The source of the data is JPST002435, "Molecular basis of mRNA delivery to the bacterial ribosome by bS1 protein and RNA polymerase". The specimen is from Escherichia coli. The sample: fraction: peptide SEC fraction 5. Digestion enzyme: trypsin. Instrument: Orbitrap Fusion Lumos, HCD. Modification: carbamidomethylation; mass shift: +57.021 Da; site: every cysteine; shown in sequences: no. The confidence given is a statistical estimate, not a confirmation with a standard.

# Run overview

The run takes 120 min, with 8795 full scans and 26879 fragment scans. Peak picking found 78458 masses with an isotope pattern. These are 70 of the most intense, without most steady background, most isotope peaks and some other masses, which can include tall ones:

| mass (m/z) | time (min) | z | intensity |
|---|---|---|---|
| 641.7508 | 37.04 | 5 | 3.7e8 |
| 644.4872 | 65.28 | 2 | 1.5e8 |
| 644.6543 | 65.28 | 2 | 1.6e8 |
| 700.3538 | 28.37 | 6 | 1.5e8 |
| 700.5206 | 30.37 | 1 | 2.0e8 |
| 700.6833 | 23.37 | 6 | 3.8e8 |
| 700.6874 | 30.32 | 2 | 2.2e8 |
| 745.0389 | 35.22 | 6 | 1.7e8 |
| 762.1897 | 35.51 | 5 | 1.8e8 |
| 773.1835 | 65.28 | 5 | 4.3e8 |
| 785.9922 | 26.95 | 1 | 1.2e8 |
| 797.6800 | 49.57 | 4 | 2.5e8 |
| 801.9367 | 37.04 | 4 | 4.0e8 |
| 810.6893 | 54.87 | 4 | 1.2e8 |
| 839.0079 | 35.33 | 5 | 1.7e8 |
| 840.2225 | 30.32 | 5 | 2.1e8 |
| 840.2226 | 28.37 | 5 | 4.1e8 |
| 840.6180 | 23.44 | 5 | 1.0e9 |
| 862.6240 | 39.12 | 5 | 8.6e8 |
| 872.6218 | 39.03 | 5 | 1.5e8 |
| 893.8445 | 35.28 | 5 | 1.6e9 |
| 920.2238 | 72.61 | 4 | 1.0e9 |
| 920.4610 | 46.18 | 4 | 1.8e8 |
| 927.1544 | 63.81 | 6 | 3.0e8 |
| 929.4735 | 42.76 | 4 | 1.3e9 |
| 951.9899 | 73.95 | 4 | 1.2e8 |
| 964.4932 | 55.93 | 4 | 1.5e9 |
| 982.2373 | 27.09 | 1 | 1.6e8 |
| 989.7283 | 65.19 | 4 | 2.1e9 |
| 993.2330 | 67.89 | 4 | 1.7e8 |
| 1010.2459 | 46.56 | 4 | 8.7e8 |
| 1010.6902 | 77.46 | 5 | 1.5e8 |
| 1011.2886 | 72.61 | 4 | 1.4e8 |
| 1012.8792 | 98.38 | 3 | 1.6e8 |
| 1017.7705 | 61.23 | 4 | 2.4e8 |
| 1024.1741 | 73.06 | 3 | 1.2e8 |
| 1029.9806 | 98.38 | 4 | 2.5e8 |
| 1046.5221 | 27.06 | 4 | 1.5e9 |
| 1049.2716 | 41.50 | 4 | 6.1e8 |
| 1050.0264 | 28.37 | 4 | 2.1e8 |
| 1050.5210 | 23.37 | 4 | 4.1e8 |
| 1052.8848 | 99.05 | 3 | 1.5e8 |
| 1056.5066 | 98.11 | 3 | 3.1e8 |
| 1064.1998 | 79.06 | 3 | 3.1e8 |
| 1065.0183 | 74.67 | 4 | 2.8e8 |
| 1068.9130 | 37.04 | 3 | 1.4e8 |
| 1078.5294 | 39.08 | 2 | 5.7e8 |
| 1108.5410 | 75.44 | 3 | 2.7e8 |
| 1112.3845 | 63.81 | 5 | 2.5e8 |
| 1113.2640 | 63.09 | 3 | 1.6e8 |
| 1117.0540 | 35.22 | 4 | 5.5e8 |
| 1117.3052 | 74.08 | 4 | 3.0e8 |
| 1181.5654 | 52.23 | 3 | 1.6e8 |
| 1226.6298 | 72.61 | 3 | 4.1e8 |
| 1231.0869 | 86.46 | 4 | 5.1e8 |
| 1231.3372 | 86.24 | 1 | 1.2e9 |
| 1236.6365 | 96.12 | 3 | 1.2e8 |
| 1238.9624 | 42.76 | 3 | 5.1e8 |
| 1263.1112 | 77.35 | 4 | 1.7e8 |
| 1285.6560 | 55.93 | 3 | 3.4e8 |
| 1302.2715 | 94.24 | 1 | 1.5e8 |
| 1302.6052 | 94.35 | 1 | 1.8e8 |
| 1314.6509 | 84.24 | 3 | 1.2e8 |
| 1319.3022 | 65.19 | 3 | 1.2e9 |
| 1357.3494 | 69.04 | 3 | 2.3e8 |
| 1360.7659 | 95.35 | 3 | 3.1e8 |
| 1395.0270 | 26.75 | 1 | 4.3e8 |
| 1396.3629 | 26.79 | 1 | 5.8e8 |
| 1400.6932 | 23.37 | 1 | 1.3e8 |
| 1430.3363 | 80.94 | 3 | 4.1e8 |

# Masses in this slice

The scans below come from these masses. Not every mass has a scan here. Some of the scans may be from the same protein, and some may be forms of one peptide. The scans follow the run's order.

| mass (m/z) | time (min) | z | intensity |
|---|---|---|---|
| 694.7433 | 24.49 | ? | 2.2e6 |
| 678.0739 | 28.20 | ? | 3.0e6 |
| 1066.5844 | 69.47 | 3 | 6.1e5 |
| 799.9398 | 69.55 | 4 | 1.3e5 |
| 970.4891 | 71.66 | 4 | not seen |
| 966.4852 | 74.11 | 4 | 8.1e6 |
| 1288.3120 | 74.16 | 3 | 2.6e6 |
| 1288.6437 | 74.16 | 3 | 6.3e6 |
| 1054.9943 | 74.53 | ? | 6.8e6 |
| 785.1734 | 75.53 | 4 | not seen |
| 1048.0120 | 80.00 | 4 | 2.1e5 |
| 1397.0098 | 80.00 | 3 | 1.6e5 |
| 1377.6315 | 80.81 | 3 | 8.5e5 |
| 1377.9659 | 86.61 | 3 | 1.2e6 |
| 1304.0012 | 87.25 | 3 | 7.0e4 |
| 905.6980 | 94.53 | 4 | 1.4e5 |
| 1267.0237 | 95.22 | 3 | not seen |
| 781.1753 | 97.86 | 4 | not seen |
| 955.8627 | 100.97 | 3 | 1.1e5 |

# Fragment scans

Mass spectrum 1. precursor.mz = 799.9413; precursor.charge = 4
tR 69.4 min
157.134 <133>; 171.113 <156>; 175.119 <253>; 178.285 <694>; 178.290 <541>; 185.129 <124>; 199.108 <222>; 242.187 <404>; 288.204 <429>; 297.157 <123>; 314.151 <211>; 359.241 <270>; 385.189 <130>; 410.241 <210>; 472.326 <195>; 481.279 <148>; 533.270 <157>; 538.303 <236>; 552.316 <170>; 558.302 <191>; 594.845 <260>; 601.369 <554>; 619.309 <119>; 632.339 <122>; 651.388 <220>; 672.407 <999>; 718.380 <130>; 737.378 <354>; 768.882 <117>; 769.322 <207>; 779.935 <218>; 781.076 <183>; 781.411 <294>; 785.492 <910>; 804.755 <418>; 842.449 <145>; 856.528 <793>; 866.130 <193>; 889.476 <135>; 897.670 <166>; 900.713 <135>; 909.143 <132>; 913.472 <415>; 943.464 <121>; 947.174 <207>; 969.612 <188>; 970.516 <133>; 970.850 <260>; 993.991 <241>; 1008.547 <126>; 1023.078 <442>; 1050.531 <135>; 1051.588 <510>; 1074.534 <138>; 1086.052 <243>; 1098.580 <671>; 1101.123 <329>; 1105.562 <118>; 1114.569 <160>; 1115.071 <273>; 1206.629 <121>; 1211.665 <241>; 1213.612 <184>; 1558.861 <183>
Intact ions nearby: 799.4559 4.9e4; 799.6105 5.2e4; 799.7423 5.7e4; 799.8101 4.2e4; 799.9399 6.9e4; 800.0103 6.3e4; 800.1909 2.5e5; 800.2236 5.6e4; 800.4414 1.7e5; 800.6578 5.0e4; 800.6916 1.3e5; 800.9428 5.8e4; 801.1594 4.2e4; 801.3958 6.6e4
Top candidate: AGPALAAGCTMVLKPASQTPFSALALAELAIR
Certainty: 0.90
Source protein: Succinate-semialdehyde dehydrogenase [NADP(+)] GabD (gabD, P25526)
Identified fragments: 175.119: y1; 288.204: y2; 359.241: y3; 472.326: y4; 601.369: y5; 672.407: y6; 785.492: y7; 856.528: y8; 969.612: y9; 297.157: b4; 410.241: b5; 481.279: b6; 552.316: b7; 1213.612: b13; 913.472: b19++; 1114.569: b23++; 1206.629: b25++; 1105.562: b23-H2O++; 1115.071: b23++ M+1

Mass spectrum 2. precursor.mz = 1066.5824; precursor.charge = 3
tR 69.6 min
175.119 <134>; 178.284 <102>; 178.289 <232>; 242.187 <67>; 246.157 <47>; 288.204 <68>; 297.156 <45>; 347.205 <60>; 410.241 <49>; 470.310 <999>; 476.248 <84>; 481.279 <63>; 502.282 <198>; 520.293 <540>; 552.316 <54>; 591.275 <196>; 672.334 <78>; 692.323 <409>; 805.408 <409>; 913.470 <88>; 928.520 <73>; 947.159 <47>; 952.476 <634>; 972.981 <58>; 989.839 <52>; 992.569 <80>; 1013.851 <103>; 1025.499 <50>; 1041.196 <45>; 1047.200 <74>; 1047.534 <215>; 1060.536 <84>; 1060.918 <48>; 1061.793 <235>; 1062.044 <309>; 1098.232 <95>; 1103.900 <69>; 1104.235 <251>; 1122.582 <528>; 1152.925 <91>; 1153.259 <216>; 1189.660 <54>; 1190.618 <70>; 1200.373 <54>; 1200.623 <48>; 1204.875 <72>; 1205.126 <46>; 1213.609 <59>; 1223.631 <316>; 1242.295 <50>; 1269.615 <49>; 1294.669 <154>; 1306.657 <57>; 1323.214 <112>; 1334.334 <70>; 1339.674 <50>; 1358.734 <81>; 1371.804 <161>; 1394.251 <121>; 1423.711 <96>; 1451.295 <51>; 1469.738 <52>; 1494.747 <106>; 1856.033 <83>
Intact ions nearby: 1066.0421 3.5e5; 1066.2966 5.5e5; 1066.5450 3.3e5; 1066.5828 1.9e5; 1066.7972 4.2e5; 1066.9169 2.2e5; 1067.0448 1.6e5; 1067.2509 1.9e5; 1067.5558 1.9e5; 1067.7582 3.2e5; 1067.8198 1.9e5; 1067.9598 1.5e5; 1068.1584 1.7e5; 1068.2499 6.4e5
Top candidate: AGPALAAGCTMVLKPASQTPFSALALAELAIR at M+1
Certainty: 0.90
Source protein: Succinate-semialdehyde dehydrogenase [NADP(+)] GabD (gabD, P25526)
Identified fragments: 175.119: y1; 288.204: y2; 1371.804: y13; 1856.033: y18; 928.520: y18++; 992.569: y19++; 1323.214: y25++; 1358.734: y26++; 1394.251: y27++; 297.156: b4; 410.241: b5; 481.279: b6; 552.316: b7; 1213.609: b13; 913.470: b19++

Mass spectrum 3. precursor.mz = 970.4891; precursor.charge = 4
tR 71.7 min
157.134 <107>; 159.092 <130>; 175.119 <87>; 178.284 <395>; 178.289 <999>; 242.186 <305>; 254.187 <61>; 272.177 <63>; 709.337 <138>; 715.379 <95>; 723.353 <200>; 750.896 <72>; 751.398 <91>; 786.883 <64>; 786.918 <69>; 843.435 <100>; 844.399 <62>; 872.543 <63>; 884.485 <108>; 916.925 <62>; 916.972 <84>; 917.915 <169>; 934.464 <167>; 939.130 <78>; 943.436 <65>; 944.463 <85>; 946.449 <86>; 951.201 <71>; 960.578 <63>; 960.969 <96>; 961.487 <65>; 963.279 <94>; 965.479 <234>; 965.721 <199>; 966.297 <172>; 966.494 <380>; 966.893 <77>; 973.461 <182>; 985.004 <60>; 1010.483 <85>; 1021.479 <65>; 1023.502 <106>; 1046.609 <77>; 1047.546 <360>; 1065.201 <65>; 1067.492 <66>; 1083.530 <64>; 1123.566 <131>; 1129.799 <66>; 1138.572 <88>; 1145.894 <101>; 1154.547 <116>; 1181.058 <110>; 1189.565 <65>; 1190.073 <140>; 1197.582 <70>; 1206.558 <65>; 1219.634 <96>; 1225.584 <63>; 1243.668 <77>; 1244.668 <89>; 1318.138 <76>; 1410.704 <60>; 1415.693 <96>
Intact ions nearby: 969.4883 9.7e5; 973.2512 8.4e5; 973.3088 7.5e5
Top candidate: AVHPLTGEEIPVWAANFVLM[+15.9949]EYGTGAVMAVPGHDQR
Certainty: 0.85
Source protein: Leucine--tRNA ligase (leuS, P07813)
Identified fragments: 175.119: y1; 709.337: y6; 1010.483: y9; 844.399: y16++; 917.915: y17++; 1154.547: y21++; 1190.073: y22++; 1225.584: y23++; 934.464: b9; 1047.546: b10; 1243.668: b12; 715.379: b13++; 750.896: b14++; 843.435: b16++; 916.972: b17++; 1181.058: y22-H2O++; 159.092: immonium W; 751.398: b14++ M+1; 1244.668: b12 M+1

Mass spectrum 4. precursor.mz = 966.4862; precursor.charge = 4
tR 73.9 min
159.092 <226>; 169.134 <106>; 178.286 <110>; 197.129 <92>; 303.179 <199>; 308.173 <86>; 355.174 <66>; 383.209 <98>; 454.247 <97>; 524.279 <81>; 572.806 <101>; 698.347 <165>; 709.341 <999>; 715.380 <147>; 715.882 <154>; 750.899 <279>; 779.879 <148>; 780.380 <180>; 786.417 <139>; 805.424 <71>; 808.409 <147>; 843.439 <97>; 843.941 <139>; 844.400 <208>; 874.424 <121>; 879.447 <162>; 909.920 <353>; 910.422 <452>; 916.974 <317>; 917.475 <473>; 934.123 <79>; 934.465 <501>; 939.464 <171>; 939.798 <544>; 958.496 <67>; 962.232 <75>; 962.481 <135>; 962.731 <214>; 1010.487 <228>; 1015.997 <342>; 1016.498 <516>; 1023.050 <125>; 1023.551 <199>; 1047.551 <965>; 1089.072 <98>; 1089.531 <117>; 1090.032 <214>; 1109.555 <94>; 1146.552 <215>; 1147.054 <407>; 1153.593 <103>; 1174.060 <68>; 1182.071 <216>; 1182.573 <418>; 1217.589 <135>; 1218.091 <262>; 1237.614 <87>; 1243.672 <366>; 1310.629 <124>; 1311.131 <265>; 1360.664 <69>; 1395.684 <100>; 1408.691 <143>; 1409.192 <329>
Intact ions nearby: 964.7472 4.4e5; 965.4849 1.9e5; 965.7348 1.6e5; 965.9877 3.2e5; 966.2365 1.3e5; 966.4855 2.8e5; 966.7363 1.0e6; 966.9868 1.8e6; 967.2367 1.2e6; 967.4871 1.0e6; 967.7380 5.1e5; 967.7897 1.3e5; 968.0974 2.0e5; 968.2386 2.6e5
Against scan 3, the neutral mass is about 16.01 Da lighter. The peaks in common include that scan's b12, b13++, b14++, b16++, b17++, y6, y9 and y16++. Shifted by that mass, divided by the ion's charge: that scan's y17++ to 909.920, y21++ to 1146.552, y22++ to 1182.071, y23++ to 1217.589.
Top candidate: AVHPLTGEEIPVWAANFVLMEYGTGAVMAVPGHDQR
Certainty: 0.99
Source protein: Leucine--tRNA ligase (leuS, P07813)
Identified fragments: 303.179: y2; 709.341: y6; 355.174: y6++; 808.409: y7; 879.447: y8; 1010.487: y9; 1109.555: y10; 1237.614: y12; 1395.684: y14; 698.347: y14++; 779.879: y15++; 844.400: y16++; 909.920: y17++; 1015.997: y19++; 1089.531: y20++; 1146.552: y21++; 1182.071: y22++; 1217.589: y23++; 1310.629: y24++; 1408.691: y26++; 939.464: y26+++; 308.173: b3; 805.424: b8; 934.465: b9; 1047.551: b10; 524.279: b10++; 572.806: b11++; 1243.672: b12; 715.380: b13++; 750.899: b14++; 786.417: b15++; 843.439: b16++; 916.974: b17++; 1023.050: b19++; 962.232: precursor-NH3++++; 169.134: internal-PV-CO; 197.129: internal-PV; 383.209: internal-PVW; 454.247: internal-PVWA; 159.092: immonium W; 715.882: b13++ M+1; 780.380: y15++ M+1; 843.941: b16++ M+1; 910.422: y17++ M+1; 917.475: b17++ M+1; 939.798: y26+++ M+1; 962.481: precursor-NH3++++ M+1; 962.731: precursor-NH3++++ M+2; 1016.498: y19++ M+1; 1023.551: b19++ M+1; 1090.032: y20++ M+1; 1147.054: y21++ M+1; 1182.573: y22++ M+1; 1218.091: y23++ M+1; 1311.131: y24++ M+1; 1409.192: y26++ M+1

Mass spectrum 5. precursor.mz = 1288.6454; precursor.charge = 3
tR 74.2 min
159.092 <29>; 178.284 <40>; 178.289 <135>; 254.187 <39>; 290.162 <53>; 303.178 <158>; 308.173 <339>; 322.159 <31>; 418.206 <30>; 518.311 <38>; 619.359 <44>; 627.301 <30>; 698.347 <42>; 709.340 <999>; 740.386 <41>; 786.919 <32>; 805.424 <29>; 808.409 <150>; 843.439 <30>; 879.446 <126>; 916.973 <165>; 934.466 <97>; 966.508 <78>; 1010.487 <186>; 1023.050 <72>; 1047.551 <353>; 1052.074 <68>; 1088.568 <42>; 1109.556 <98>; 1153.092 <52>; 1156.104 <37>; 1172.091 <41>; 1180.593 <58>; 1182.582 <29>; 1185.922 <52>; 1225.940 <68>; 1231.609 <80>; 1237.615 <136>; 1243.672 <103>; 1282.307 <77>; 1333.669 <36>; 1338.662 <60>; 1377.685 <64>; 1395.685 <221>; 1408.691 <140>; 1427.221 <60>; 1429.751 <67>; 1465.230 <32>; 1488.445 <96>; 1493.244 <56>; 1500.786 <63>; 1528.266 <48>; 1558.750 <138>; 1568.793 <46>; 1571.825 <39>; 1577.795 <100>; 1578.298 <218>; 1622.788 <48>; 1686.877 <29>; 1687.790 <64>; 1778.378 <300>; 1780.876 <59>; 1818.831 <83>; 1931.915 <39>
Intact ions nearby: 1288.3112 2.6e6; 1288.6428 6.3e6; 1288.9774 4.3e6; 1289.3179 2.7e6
Top candidate: AVHPLTGEEIPVWAANFVLMEYGTGAVMAVPGHDQR at M+1
Certainty: 0.99
Source protein: Leucine--tRNA ligase (leuS, P07813)
Identified fragments: 303.178: y2; 418.206: y3; 709.340: y6; 808.409: y7; 879.446: y8; 1010.487: y9; 1109.556: y10; 1180.593: y11; 1237.615: y12; 1338.662: y13; 1395.685: y14; 698.347: y14++; 1558.750: y15; 1687.790: y16; 1818.831: y17; 1931.915: y18; 1408.691: y26++; 1465.230: y27++; 1622.788: y30++; 1778.378: y33++; 1185.922: y33+++; 1231.609: y34+++; 308.173: b3; 518.311: b5; 619.359: b6; 805.424: b8; 934.466: b9; 1047.551: b10; 1243.672: b12; 1429.751: b13; 1500.786: b14; 1571.825: b15; 843.439: b16++; 916.973: b17++; 966.508: b18++; 1023.050: b19++; 1088.568: b20++; 1153.092: b21++; 1377.685: b26++; 1427.221: b27++; 1528.266: b29++; 1577.795: b30++; 1780.876: b34++; 290.162: b3-H2O; 1568.793: b30-H2O++; 1282.307: precursor-H2O+++; 627.301: internal-PLTGEE; 159.092: immonium W; 1578.298: b30++ M+1

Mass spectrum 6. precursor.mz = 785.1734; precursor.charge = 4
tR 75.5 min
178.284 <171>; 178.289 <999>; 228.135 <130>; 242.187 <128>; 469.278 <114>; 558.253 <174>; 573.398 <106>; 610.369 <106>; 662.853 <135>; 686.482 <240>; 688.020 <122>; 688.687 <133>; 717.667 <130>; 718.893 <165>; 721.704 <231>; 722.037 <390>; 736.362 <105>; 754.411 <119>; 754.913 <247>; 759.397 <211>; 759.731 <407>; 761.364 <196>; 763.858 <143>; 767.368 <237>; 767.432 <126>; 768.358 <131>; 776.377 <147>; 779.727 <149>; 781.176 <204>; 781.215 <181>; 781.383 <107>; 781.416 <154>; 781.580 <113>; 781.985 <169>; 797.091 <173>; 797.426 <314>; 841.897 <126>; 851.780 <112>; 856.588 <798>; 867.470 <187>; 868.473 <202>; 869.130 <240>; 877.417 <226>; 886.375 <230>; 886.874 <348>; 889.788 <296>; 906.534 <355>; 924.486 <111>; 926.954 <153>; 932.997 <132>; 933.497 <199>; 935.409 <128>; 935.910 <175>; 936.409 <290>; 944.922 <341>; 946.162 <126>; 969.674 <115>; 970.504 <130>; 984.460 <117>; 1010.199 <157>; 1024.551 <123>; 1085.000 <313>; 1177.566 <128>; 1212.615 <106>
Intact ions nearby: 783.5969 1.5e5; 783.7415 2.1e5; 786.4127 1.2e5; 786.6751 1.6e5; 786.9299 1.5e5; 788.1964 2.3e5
Top candidate: HPLKDLDQQM[+15.9949]IEW[+31.9898]AVDSNIAVLVLLTK
Certainty: 0.30
Source protein: Probable GTP-binding protein EngB (engB, Q8X8H0), if the peptide is right
Identified fragments: 573.398: y5; 686.482: y6; 856.588: y8; 969.674: y9; 841.897: b13++; 877.417: b14++; 926.954: b15++; 984.460: b16++; 1085.000: b18++; 761.364: b19+++

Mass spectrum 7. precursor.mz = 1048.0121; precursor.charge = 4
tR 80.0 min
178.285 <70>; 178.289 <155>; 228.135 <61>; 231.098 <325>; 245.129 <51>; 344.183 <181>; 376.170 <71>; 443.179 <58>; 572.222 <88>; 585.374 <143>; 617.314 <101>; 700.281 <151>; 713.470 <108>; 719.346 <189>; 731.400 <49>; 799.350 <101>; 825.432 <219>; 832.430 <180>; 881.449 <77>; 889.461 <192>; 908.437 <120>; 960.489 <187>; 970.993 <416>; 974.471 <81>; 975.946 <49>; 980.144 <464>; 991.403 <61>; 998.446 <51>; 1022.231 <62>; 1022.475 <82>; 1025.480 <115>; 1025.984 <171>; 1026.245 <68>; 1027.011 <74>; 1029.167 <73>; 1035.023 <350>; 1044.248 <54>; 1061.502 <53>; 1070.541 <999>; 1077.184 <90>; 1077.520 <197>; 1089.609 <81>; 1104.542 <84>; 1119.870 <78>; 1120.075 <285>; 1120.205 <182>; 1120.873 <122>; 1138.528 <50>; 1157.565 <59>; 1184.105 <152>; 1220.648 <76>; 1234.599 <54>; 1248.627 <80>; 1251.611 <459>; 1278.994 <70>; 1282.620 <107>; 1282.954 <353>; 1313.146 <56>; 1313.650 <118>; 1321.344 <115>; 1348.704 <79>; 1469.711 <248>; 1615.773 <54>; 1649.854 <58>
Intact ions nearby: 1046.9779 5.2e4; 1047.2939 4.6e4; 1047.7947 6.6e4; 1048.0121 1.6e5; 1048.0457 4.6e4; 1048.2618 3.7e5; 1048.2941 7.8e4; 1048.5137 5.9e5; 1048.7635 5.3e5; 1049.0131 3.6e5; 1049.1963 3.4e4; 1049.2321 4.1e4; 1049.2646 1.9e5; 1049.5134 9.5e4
Top candidate: TEIPFMLQSGFPSEEEQVAQYQGMLQMFNDKPVTLR
Certainty: 0.99
Source protein: Phosphoenolpyruvate-dependent phosphotransferase system (ptsP, P37177)
Identified fragments: 585.374: y5; 713.470: y6; 1089.609: y9; 1220.648: y10; 1348.704: y11; 731.400: y12++; 1649.854: y14; 825.432: y14++; 889.461: y15++; 970.993: y16++; 1035.023: y17++; 1070.541: y18++; 1120.075: y19++; 1184.105: y20++; 1248.627: y21++; 1313.146: y22++; 1469.711: y25++; 980.144: y25+++; 1029.167: y26+++; 1077.184: y28+++; 1119.870: y29+++; 1157.565: y30+++; 1282.620: y33+++; 231.098: b2; 344.183: b3; 719.346: b6; 832.430: b7; 960.489: b8; 1104.542: b10; 1251.611: b11; 228.135: internal-QV; 245.129: internal-PF; 376.170: internal-PFM; 443.179: internal-PSEE; 572.222: internal-PSEEE; 617.314: internal-PFMLQ; 700.281: internal-PSEEEQ; 1077.520: y28+++ M+1; 1120.205: y29+++ M+1; 1282.954: y33+++ M+1; 1313.650: y22++ M+1

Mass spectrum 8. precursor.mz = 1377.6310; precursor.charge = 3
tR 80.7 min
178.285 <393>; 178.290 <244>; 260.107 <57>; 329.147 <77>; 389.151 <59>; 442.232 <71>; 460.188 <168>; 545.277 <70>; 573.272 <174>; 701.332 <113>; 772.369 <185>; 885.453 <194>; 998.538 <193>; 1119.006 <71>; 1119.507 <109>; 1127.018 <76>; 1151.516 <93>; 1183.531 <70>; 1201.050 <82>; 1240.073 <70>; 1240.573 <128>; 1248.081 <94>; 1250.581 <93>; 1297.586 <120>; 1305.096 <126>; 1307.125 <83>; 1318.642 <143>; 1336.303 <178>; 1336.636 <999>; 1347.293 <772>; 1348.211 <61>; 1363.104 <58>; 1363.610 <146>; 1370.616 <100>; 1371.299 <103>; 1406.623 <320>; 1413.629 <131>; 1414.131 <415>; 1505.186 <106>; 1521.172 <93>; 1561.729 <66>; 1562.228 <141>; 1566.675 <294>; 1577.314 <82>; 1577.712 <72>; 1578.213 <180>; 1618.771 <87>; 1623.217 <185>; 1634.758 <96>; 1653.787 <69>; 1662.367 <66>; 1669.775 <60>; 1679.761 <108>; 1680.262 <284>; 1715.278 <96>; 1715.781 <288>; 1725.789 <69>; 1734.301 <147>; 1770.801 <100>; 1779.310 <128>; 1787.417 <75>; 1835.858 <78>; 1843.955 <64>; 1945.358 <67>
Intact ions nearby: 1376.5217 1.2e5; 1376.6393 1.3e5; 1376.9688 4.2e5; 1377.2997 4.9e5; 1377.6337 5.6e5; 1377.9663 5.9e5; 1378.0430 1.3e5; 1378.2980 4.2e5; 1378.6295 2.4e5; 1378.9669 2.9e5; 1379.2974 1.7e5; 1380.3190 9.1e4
Top candidate: TTVNGMPALRETDTFDTFMESSWYYARYTCPQYK at M+1
Certainty: 0.40
Other possibilities: TTVNGMPALRETDTFDTFMESSWYYARYTCPEYK, 0.10
The evidence is split between these peptides.
Source protein: Leucine--tRNA ligase (leuS, P07813), if the peptide is right
Identified fragments for the leading candidate: 1623.217: y25++; 1679.761: y26++; 1715.278: y27++; 701.332: b7; 772.369: b8; 885.453: b9; 1634.758: b15; 1363.610: y21-H2O++; 1577.712: b27-NH3++; 1371.299: precursor-H2O+++; 1578.213: b27-NH3++ M+1; 1680.262: y26++ M+1; 1715.781: y27++ M+1

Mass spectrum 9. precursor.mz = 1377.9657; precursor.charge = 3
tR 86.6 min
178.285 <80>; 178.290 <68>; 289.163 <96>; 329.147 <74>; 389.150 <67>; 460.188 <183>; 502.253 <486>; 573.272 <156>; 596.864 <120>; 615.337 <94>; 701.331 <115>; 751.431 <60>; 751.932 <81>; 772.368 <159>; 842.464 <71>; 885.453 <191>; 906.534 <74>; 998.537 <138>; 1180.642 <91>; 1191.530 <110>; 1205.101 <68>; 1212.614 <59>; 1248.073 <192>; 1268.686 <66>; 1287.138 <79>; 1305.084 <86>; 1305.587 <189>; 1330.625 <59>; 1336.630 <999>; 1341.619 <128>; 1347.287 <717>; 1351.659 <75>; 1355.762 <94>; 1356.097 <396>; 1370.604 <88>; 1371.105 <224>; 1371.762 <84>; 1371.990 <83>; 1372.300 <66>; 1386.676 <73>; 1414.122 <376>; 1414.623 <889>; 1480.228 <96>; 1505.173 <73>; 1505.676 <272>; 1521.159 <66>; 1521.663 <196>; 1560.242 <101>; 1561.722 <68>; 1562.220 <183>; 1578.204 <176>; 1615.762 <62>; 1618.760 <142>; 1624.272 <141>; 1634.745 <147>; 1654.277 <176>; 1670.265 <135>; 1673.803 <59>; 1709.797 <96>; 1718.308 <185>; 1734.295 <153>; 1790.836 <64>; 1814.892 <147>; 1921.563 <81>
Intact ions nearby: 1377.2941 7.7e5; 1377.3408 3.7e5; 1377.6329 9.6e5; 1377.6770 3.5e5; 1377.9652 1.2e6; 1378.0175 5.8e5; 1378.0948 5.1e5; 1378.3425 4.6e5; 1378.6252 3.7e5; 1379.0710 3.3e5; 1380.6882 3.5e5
Top candidate: TTVNGMPALRETDTFDTFMESSWYYARYTCPQYK at M+2
Certainty: 0.30
Other possibilities: TTVNGMPALRETDTFDTFMESSWYYARYTCPEYK at M+1, 0.05
The evidence is split between these peptides.
Source protein: Leucine--tRNA ligase (leuS, P07813), if the peptide is right
Identified fragments for the leading candidate: 701.331: b7; 772.368: b8; 885.453: b9; 1386.676: b13

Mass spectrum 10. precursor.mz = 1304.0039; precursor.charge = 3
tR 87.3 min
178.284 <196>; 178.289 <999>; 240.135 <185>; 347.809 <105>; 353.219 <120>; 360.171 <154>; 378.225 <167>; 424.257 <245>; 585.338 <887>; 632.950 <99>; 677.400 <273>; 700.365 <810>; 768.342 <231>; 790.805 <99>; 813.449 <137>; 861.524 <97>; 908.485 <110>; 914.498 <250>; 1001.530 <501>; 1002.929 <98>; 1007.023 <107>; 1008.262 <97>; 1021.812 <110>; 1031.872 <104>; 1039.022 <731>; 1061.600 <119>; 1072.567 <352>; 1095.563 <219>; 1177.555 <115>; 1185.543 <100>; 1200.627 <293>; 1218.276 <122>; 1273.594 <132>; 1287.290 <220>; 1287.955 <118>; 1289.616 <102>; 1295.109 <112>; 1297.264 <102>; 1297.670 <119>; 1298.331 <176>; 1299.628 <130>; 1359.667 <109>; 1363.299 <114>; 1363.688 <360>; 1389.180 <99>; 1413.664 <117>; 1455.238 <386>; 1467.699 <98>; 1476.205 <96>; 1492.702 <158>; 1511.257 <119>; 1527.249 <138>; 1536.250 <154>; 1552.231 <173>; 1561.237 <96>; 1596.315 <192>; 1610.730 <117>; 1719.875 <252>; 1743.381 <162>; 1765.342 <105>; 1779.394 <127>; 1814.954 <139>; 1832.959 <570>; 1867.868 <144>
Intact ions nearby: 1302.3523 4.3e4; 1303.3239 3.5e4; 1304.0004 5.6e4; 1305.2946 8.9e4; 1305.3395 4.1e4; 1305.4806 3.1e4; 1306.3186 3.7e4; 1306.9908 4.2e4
Top candidate: ALPAAPGVAIAEGWQDATLPLM[+15.9949]EQVYQASTLDPALER at M+1
Certainty: 0.90
Source protein: Phosphoenolpyruvate-dependent phosphotransferase system (ptsP, P37177)
Identified fragments: 585.338: y5; 700.365: y6; 813.449: y7; 914.498: y8; 1001.530: y9; 1072.567: y10; 1200.627: y11; 1363.688: y12; 1039.022: y18++; 1095.563: y19++; 1743.381: y32++; 353.219: b4; 424.257: b5; 677.400: b8; 861.524: b10; 1061.600: b12; 1719.875: b18; 1832.959: b19; 1007.023: y18-CH4SO++; 1814.954: b19-H2O; 1297.670: precursor-H2O+++; 240.135: internal-PAA

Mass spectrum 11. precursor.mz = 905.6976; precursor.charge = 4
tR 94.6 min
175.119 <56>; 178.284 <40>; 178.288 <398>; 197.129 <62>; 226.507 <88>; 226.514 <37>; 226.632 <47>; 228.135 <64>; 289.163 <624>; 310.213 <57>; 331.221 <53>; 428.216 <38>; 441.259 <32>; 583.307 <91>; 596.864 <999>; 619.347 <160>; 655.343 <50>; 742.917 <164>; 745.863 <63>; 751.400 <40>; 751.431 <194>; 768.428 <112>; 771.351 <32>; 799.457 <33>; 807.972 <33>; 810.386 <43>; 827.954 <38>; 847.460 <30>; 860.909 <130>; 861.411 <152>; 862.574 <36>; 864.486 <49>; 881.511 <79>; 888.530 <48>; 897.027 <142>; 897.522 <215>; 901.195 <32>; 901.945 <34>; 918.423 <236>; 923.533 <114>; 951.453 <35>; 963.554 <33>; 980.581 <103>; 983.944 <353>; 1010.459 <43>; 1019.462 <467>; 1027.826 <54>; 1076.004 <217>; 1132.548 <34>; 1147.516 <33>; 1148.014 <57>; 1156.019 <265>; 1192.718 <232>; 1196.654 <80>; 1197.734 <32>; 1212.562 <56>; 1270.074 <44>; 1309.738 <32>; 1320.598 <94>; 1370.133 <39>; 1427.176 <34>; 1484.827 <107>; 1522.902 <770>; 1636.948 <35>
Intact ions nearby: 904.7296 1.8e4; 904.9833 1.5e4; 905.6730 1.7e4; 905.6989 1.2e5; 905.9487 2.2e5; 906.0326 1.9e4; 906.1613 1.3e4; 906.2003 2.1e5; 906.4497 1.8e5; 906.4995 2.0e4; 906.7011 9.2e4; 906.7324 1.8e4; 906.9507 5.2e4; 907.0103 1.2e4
Top candidate: LNEALNILVTDICLAMDTEVCSVYLADHDRR
Certainty: 0.99
Source protein: Phosphoenolpyruvate-dependent phosphotransferase system (ptsP, P37177)
Identified fragments: 175.119: y1; 331.221: y2; 583.307: y4; 745.863: y12++; 810.386: y13++; 860.909: y14++; 918.423: y15++; 983.944: y16++; 1019.462: y17++; 1076.004: y18++; 1156.019: y19++; 1212.562: y20++; 1270.074: y21++; 1320.598: y22++; 1370.133: y23++; 951.453: y24+++; 228.135: b2; 428.216: b4; 655.343: b6; 768.428: b7; 881.511: b8; 980.581: b9; 1196.654: b11; 1309.738: b12; 1010.459: y17-H2O++; 1147.516: y19-NH3++; 751.400: b7-NH3; 864.486: b8-NH3; 963.554: b9-NH3; 901.195: precursor-H2O++++; 861.411: y14++ M+1; 1148.014: y19-NH3++ M+1

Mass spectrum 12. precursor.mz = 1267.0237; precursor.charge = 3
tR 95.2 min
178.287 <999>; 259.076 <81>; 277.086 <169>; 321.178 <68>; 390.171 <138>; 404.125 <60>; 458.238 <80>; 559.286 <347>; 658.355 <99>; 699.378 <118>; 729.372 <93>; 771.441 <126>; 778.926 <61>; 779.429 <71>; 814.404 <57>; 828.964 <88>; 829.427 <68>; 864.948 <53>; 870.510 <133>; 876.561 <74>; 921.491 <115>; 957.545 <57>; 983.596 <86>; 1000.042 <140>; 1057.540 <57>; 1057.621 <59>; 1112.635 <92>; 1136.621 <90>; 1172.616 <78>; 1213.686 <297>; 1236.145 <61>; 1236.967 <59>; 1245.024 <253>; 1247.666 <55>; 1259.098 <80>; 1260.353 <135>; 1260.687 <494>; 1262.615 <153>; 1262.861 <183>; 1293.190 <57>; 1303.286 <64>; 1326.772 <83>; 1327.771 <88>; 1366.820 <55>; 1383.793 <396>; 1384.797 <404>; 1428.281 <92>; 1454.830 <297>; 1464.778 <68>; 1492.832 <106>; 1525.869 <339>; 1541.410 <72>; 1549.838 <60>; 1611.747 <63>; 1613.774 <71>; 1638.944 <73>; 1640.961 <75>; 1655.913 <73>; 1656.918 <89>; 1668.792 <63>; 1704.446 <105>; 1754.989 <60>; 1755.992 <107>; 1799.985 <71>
Top candidate: EM[+15.9949]LPLVDKPLIQYVVN[+0.9840]ECIAAGITEIVLVTHSSK at M+2
Certainty: 0.65
Other possibilities: EM[+15.9949]LPLVDKPLIQ[+0.9840]YVVNECIAAGITEIVLVTHSSK at M+2, 0.10; EM[+15.9949]LPLVDKPLIQYVVNECIAAGITEIVLVTHSSK at M+3, 0.10
Either deamidation, or the instrument picked a heavier isotope.
Source protein: UTP--glucose-1-phosphate uridylyltransferase (galU, P0AEP5)
Identified fragments for the leading candidate: 321.178: y3; 458.238: y4; 559.286: y5; 658.355: y6; 771.441: y7; 870.510: y8; 983.596: y9; 1112.635: y10; 1213.686: y11; 1326.772: y12; 1383.793: y13; 1454.830: y14; 1525.869: y15; 1638.944: y16; 1428.281: y26++; 1549.838: y28++; 1704.446: y31++; 1136.621: y31+++; 277.086: b2; 390.171: b3; 699.378: b6; 814.404: b7; 778.926: b13++; 1655.913: b14; 1754.989: b15; 1000.042: b17++; 1236.145: b22++; 259.076: b2-H2O; 1245.024: precursor-CH4SO+++; 1260.353: precursor-H2O+++; 1260.687: precursor-NH3+++; 779.429: b13++ M+1; 1327.771: y12 M+1; 1384.797: y13 M+1; 1656.918: b14 M+1; 1755.992: b15 M+1

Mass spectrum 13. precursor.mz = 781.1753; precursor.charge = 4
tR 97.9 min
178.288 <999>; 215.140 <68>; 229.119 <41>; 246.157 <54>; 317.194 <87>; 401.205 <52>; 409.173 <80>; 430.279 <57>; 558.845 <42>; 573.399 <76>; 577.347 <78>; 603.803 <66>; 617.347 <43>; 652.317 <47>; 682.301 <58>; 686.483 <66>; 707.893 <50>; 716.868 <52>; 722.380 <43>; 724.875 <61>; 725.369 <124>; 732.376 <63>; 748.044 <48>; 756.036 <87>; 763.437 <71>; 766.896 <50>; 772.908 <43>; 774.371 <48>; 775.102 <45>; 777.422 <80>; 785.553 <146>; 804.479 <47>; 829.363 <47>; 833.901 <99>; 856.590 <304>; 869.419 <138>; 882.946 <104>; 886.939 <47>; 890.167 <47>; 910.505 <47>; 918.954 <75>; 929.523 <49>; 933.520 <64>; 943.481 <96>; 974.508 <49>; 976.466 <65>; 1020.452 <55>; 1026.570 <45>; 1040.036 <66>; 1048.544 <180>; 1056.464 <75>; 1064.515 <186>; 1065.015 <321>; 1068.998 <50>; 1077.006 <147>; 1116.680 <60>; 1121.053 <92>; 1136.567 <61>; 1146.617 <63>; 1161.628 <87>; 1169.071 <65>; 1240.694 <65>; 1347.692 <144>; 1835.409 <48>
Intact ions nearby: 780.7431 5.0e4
Top candidate: HPLKDLDQQMIEW[+31.9898]AVDSNIAVLVLLTK
Certainty: 0.40
Source protein: Probable GTP-binding protein EngB (engB, Q8X8H0), if the peptide is right
Identified fragments: 573.399: y5; 686.483: y6; 785.553: y7; 856.590: y8; 603.803: b10++; 833.901: b13++; 869.419: b14++; 918.954: b15++; 976.466: b16++; 1077.006: b18++; 756.036: b19+++; 1169.071: b20++

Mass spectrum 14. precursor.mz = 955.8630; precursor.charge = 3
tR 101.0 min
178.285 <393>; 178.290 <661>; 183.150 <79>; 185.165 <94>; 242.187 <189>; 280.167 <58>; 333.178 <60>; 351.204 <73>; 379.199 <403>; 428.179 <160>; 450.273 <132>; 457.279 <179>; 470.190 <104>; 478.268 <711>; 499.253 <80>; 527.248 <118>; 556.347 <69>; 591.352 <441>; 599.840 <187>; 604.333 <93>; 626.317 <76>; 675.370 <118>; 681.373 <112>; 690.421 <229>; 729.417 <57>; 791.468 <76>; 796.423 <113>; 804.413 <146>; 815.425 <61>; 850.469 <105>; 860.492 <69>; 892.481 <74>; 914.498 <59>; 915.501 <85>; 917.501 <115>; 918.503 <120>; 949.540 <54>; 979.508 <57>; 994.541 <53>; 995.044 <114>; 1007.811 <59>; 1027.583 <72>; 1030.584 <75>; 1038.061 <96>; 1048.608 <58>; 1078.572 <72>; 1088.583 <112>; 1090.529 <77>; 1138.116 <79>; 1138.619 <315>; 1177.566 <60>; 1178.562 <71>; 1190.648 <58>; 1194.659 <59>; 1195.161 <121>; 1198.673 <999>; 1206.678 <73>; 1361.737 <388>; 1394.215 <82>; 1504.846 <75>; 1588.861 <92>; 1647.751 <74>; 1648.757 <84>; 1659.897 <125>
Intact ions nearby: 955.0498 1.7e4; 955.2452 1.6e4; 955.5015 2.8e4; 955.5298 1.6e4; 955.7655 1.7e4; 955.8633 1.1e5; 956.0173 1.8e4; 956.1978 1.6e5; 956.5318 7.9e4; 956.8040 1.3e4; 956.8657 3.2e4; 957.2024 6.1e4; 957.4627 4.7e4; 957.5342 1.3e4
Top candidate: [-17.0265]-QPVAVIVTSGTAVANLYPALIEAGLTGEK
Certainty: 0.99
Source protein: 2-succinyl-5-enolpyruvyl-6-hydroxy-3-cyclohexene-1-carboxylate synthase (menD, Q8XDX8)
Identified fragments: 333.178: y3; 604.333: y6; 675.370: y7; 804.413: y8; 917.501: y9; 1030.584: y10; 1198.673: y12; 599.840: y12++; 1361.737: y13; 681.373: y13++; 1588.861: y15; 1659.897: y16; 915.501: y18++; 994.541: y20++; 1038.061: y21++; 1088.583: y22++; 1138.116: y23++; 1194.659: y24++; 379.199: b4; 478.268: b5; 591.352: b6; 690.421: b7; 791.468: b8; 1206.678: b13; 1504.846: b16; 860.492: b9-H2O; 918.503: b10-NH3; 280.167: a3; 351.204: a4; 450.273: a5; 995.044: y20++ M+1; 1195.161: y24++ M+1

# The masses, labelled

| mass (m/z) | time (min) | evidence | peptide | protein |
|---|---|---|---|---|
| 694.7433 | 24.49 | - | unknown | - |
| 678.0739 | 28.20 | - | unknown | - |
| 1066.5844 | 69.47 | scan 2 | AGPALAAGCTMVLKPASQTPFSALALAELAIR at M+1 | gabD |
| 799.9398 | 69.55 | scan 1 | AGPALAAGCTMVLKPASQTPFSALALAELAIR | gabD |
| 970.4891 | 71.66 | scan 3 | AVHPLTGEEIPVWAANFVLM[+15.9949]EYGTGAVMAVPGHDQR | leuS |
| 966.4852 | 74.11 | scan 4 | AVHPLTGEEIPVWAANFVLMEYGTGAVMAVPGHDQR | leuS |
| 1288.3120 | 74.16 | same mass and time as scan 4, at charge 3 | AVHPLTGEEIPVWAANFVLMEYGTGAVMAVPGHDQR | leuS |
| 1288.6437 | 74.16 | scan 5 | AVHPLTGEEIPVWAANFVLMEYGTGAVMAVPGHDQR at M+1 | leuS |
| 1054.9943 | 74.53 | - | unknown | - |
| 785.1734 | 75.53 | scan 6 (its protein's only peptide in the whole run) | HPLKDLDQQM[+15.9949]IEW[+31.9898]AVDSNIAVLVLLTK (only a guess) | engB, if the peptide is right (rests on one peptide) |
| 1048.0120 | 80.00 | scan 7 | TEIPFMLQSGFPSEEEQVAQYQGMLQMFNDKPVTLR | ptsP |
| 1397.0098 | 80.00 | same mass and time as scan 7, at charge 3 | TEIPFMLQSGFPSEEEQVAQYQGMLQMFNDKPVTLR | ptsP |
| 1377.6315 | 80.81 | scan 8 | TTVNGMPALRETDTFDTFMESSWYYARYTCPQYK at M+1 (only a guess) | leuS, if the peptide is right |
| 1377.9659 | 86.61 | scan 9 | TTVNGMPALRETDTFDTFMESSWYYARYTCPQYK at M+2 (only a guess) | leuS, if the peptide is right |
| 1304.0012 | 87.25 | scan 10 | ALPAAPGVAIAEGWQDATLPLM[+15.9949]EQVYQASTLDPALER at M+1 | ptsP |
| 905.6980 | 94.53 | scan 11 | LNEALNILVTDICLAMDTEVCSVYLADHDRR | ptsP |
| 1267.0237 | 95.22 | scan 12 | EM[+15.9949]LPLVDKPLIQYVVN[+0.9840]ECIAAGITEIVLVTHSSK at M+2 (uncertain) | galU |
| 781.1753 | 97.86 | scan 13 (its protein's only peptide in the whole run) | HPLKDLDQQMIEW[+31.9898]AVDSNIAVLVLLTK (only a guess) | engB, if the peptide is right (rests on one peptide) |
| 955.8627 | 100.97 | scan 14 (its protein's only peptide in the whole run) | [-17.0265]-QPVAVIVTSGTAVANLYPALIEAGLTGEK | menD (rests on one peptide) |

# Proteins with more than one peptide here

- Scans 7, 10 and 11: 3 peptides of Phosphoenolpyruvate-dependent phosphotransferase system (ptsP, P37177). These scans cover residues 18-48, 173-209 and 463-498 of its 748 residues.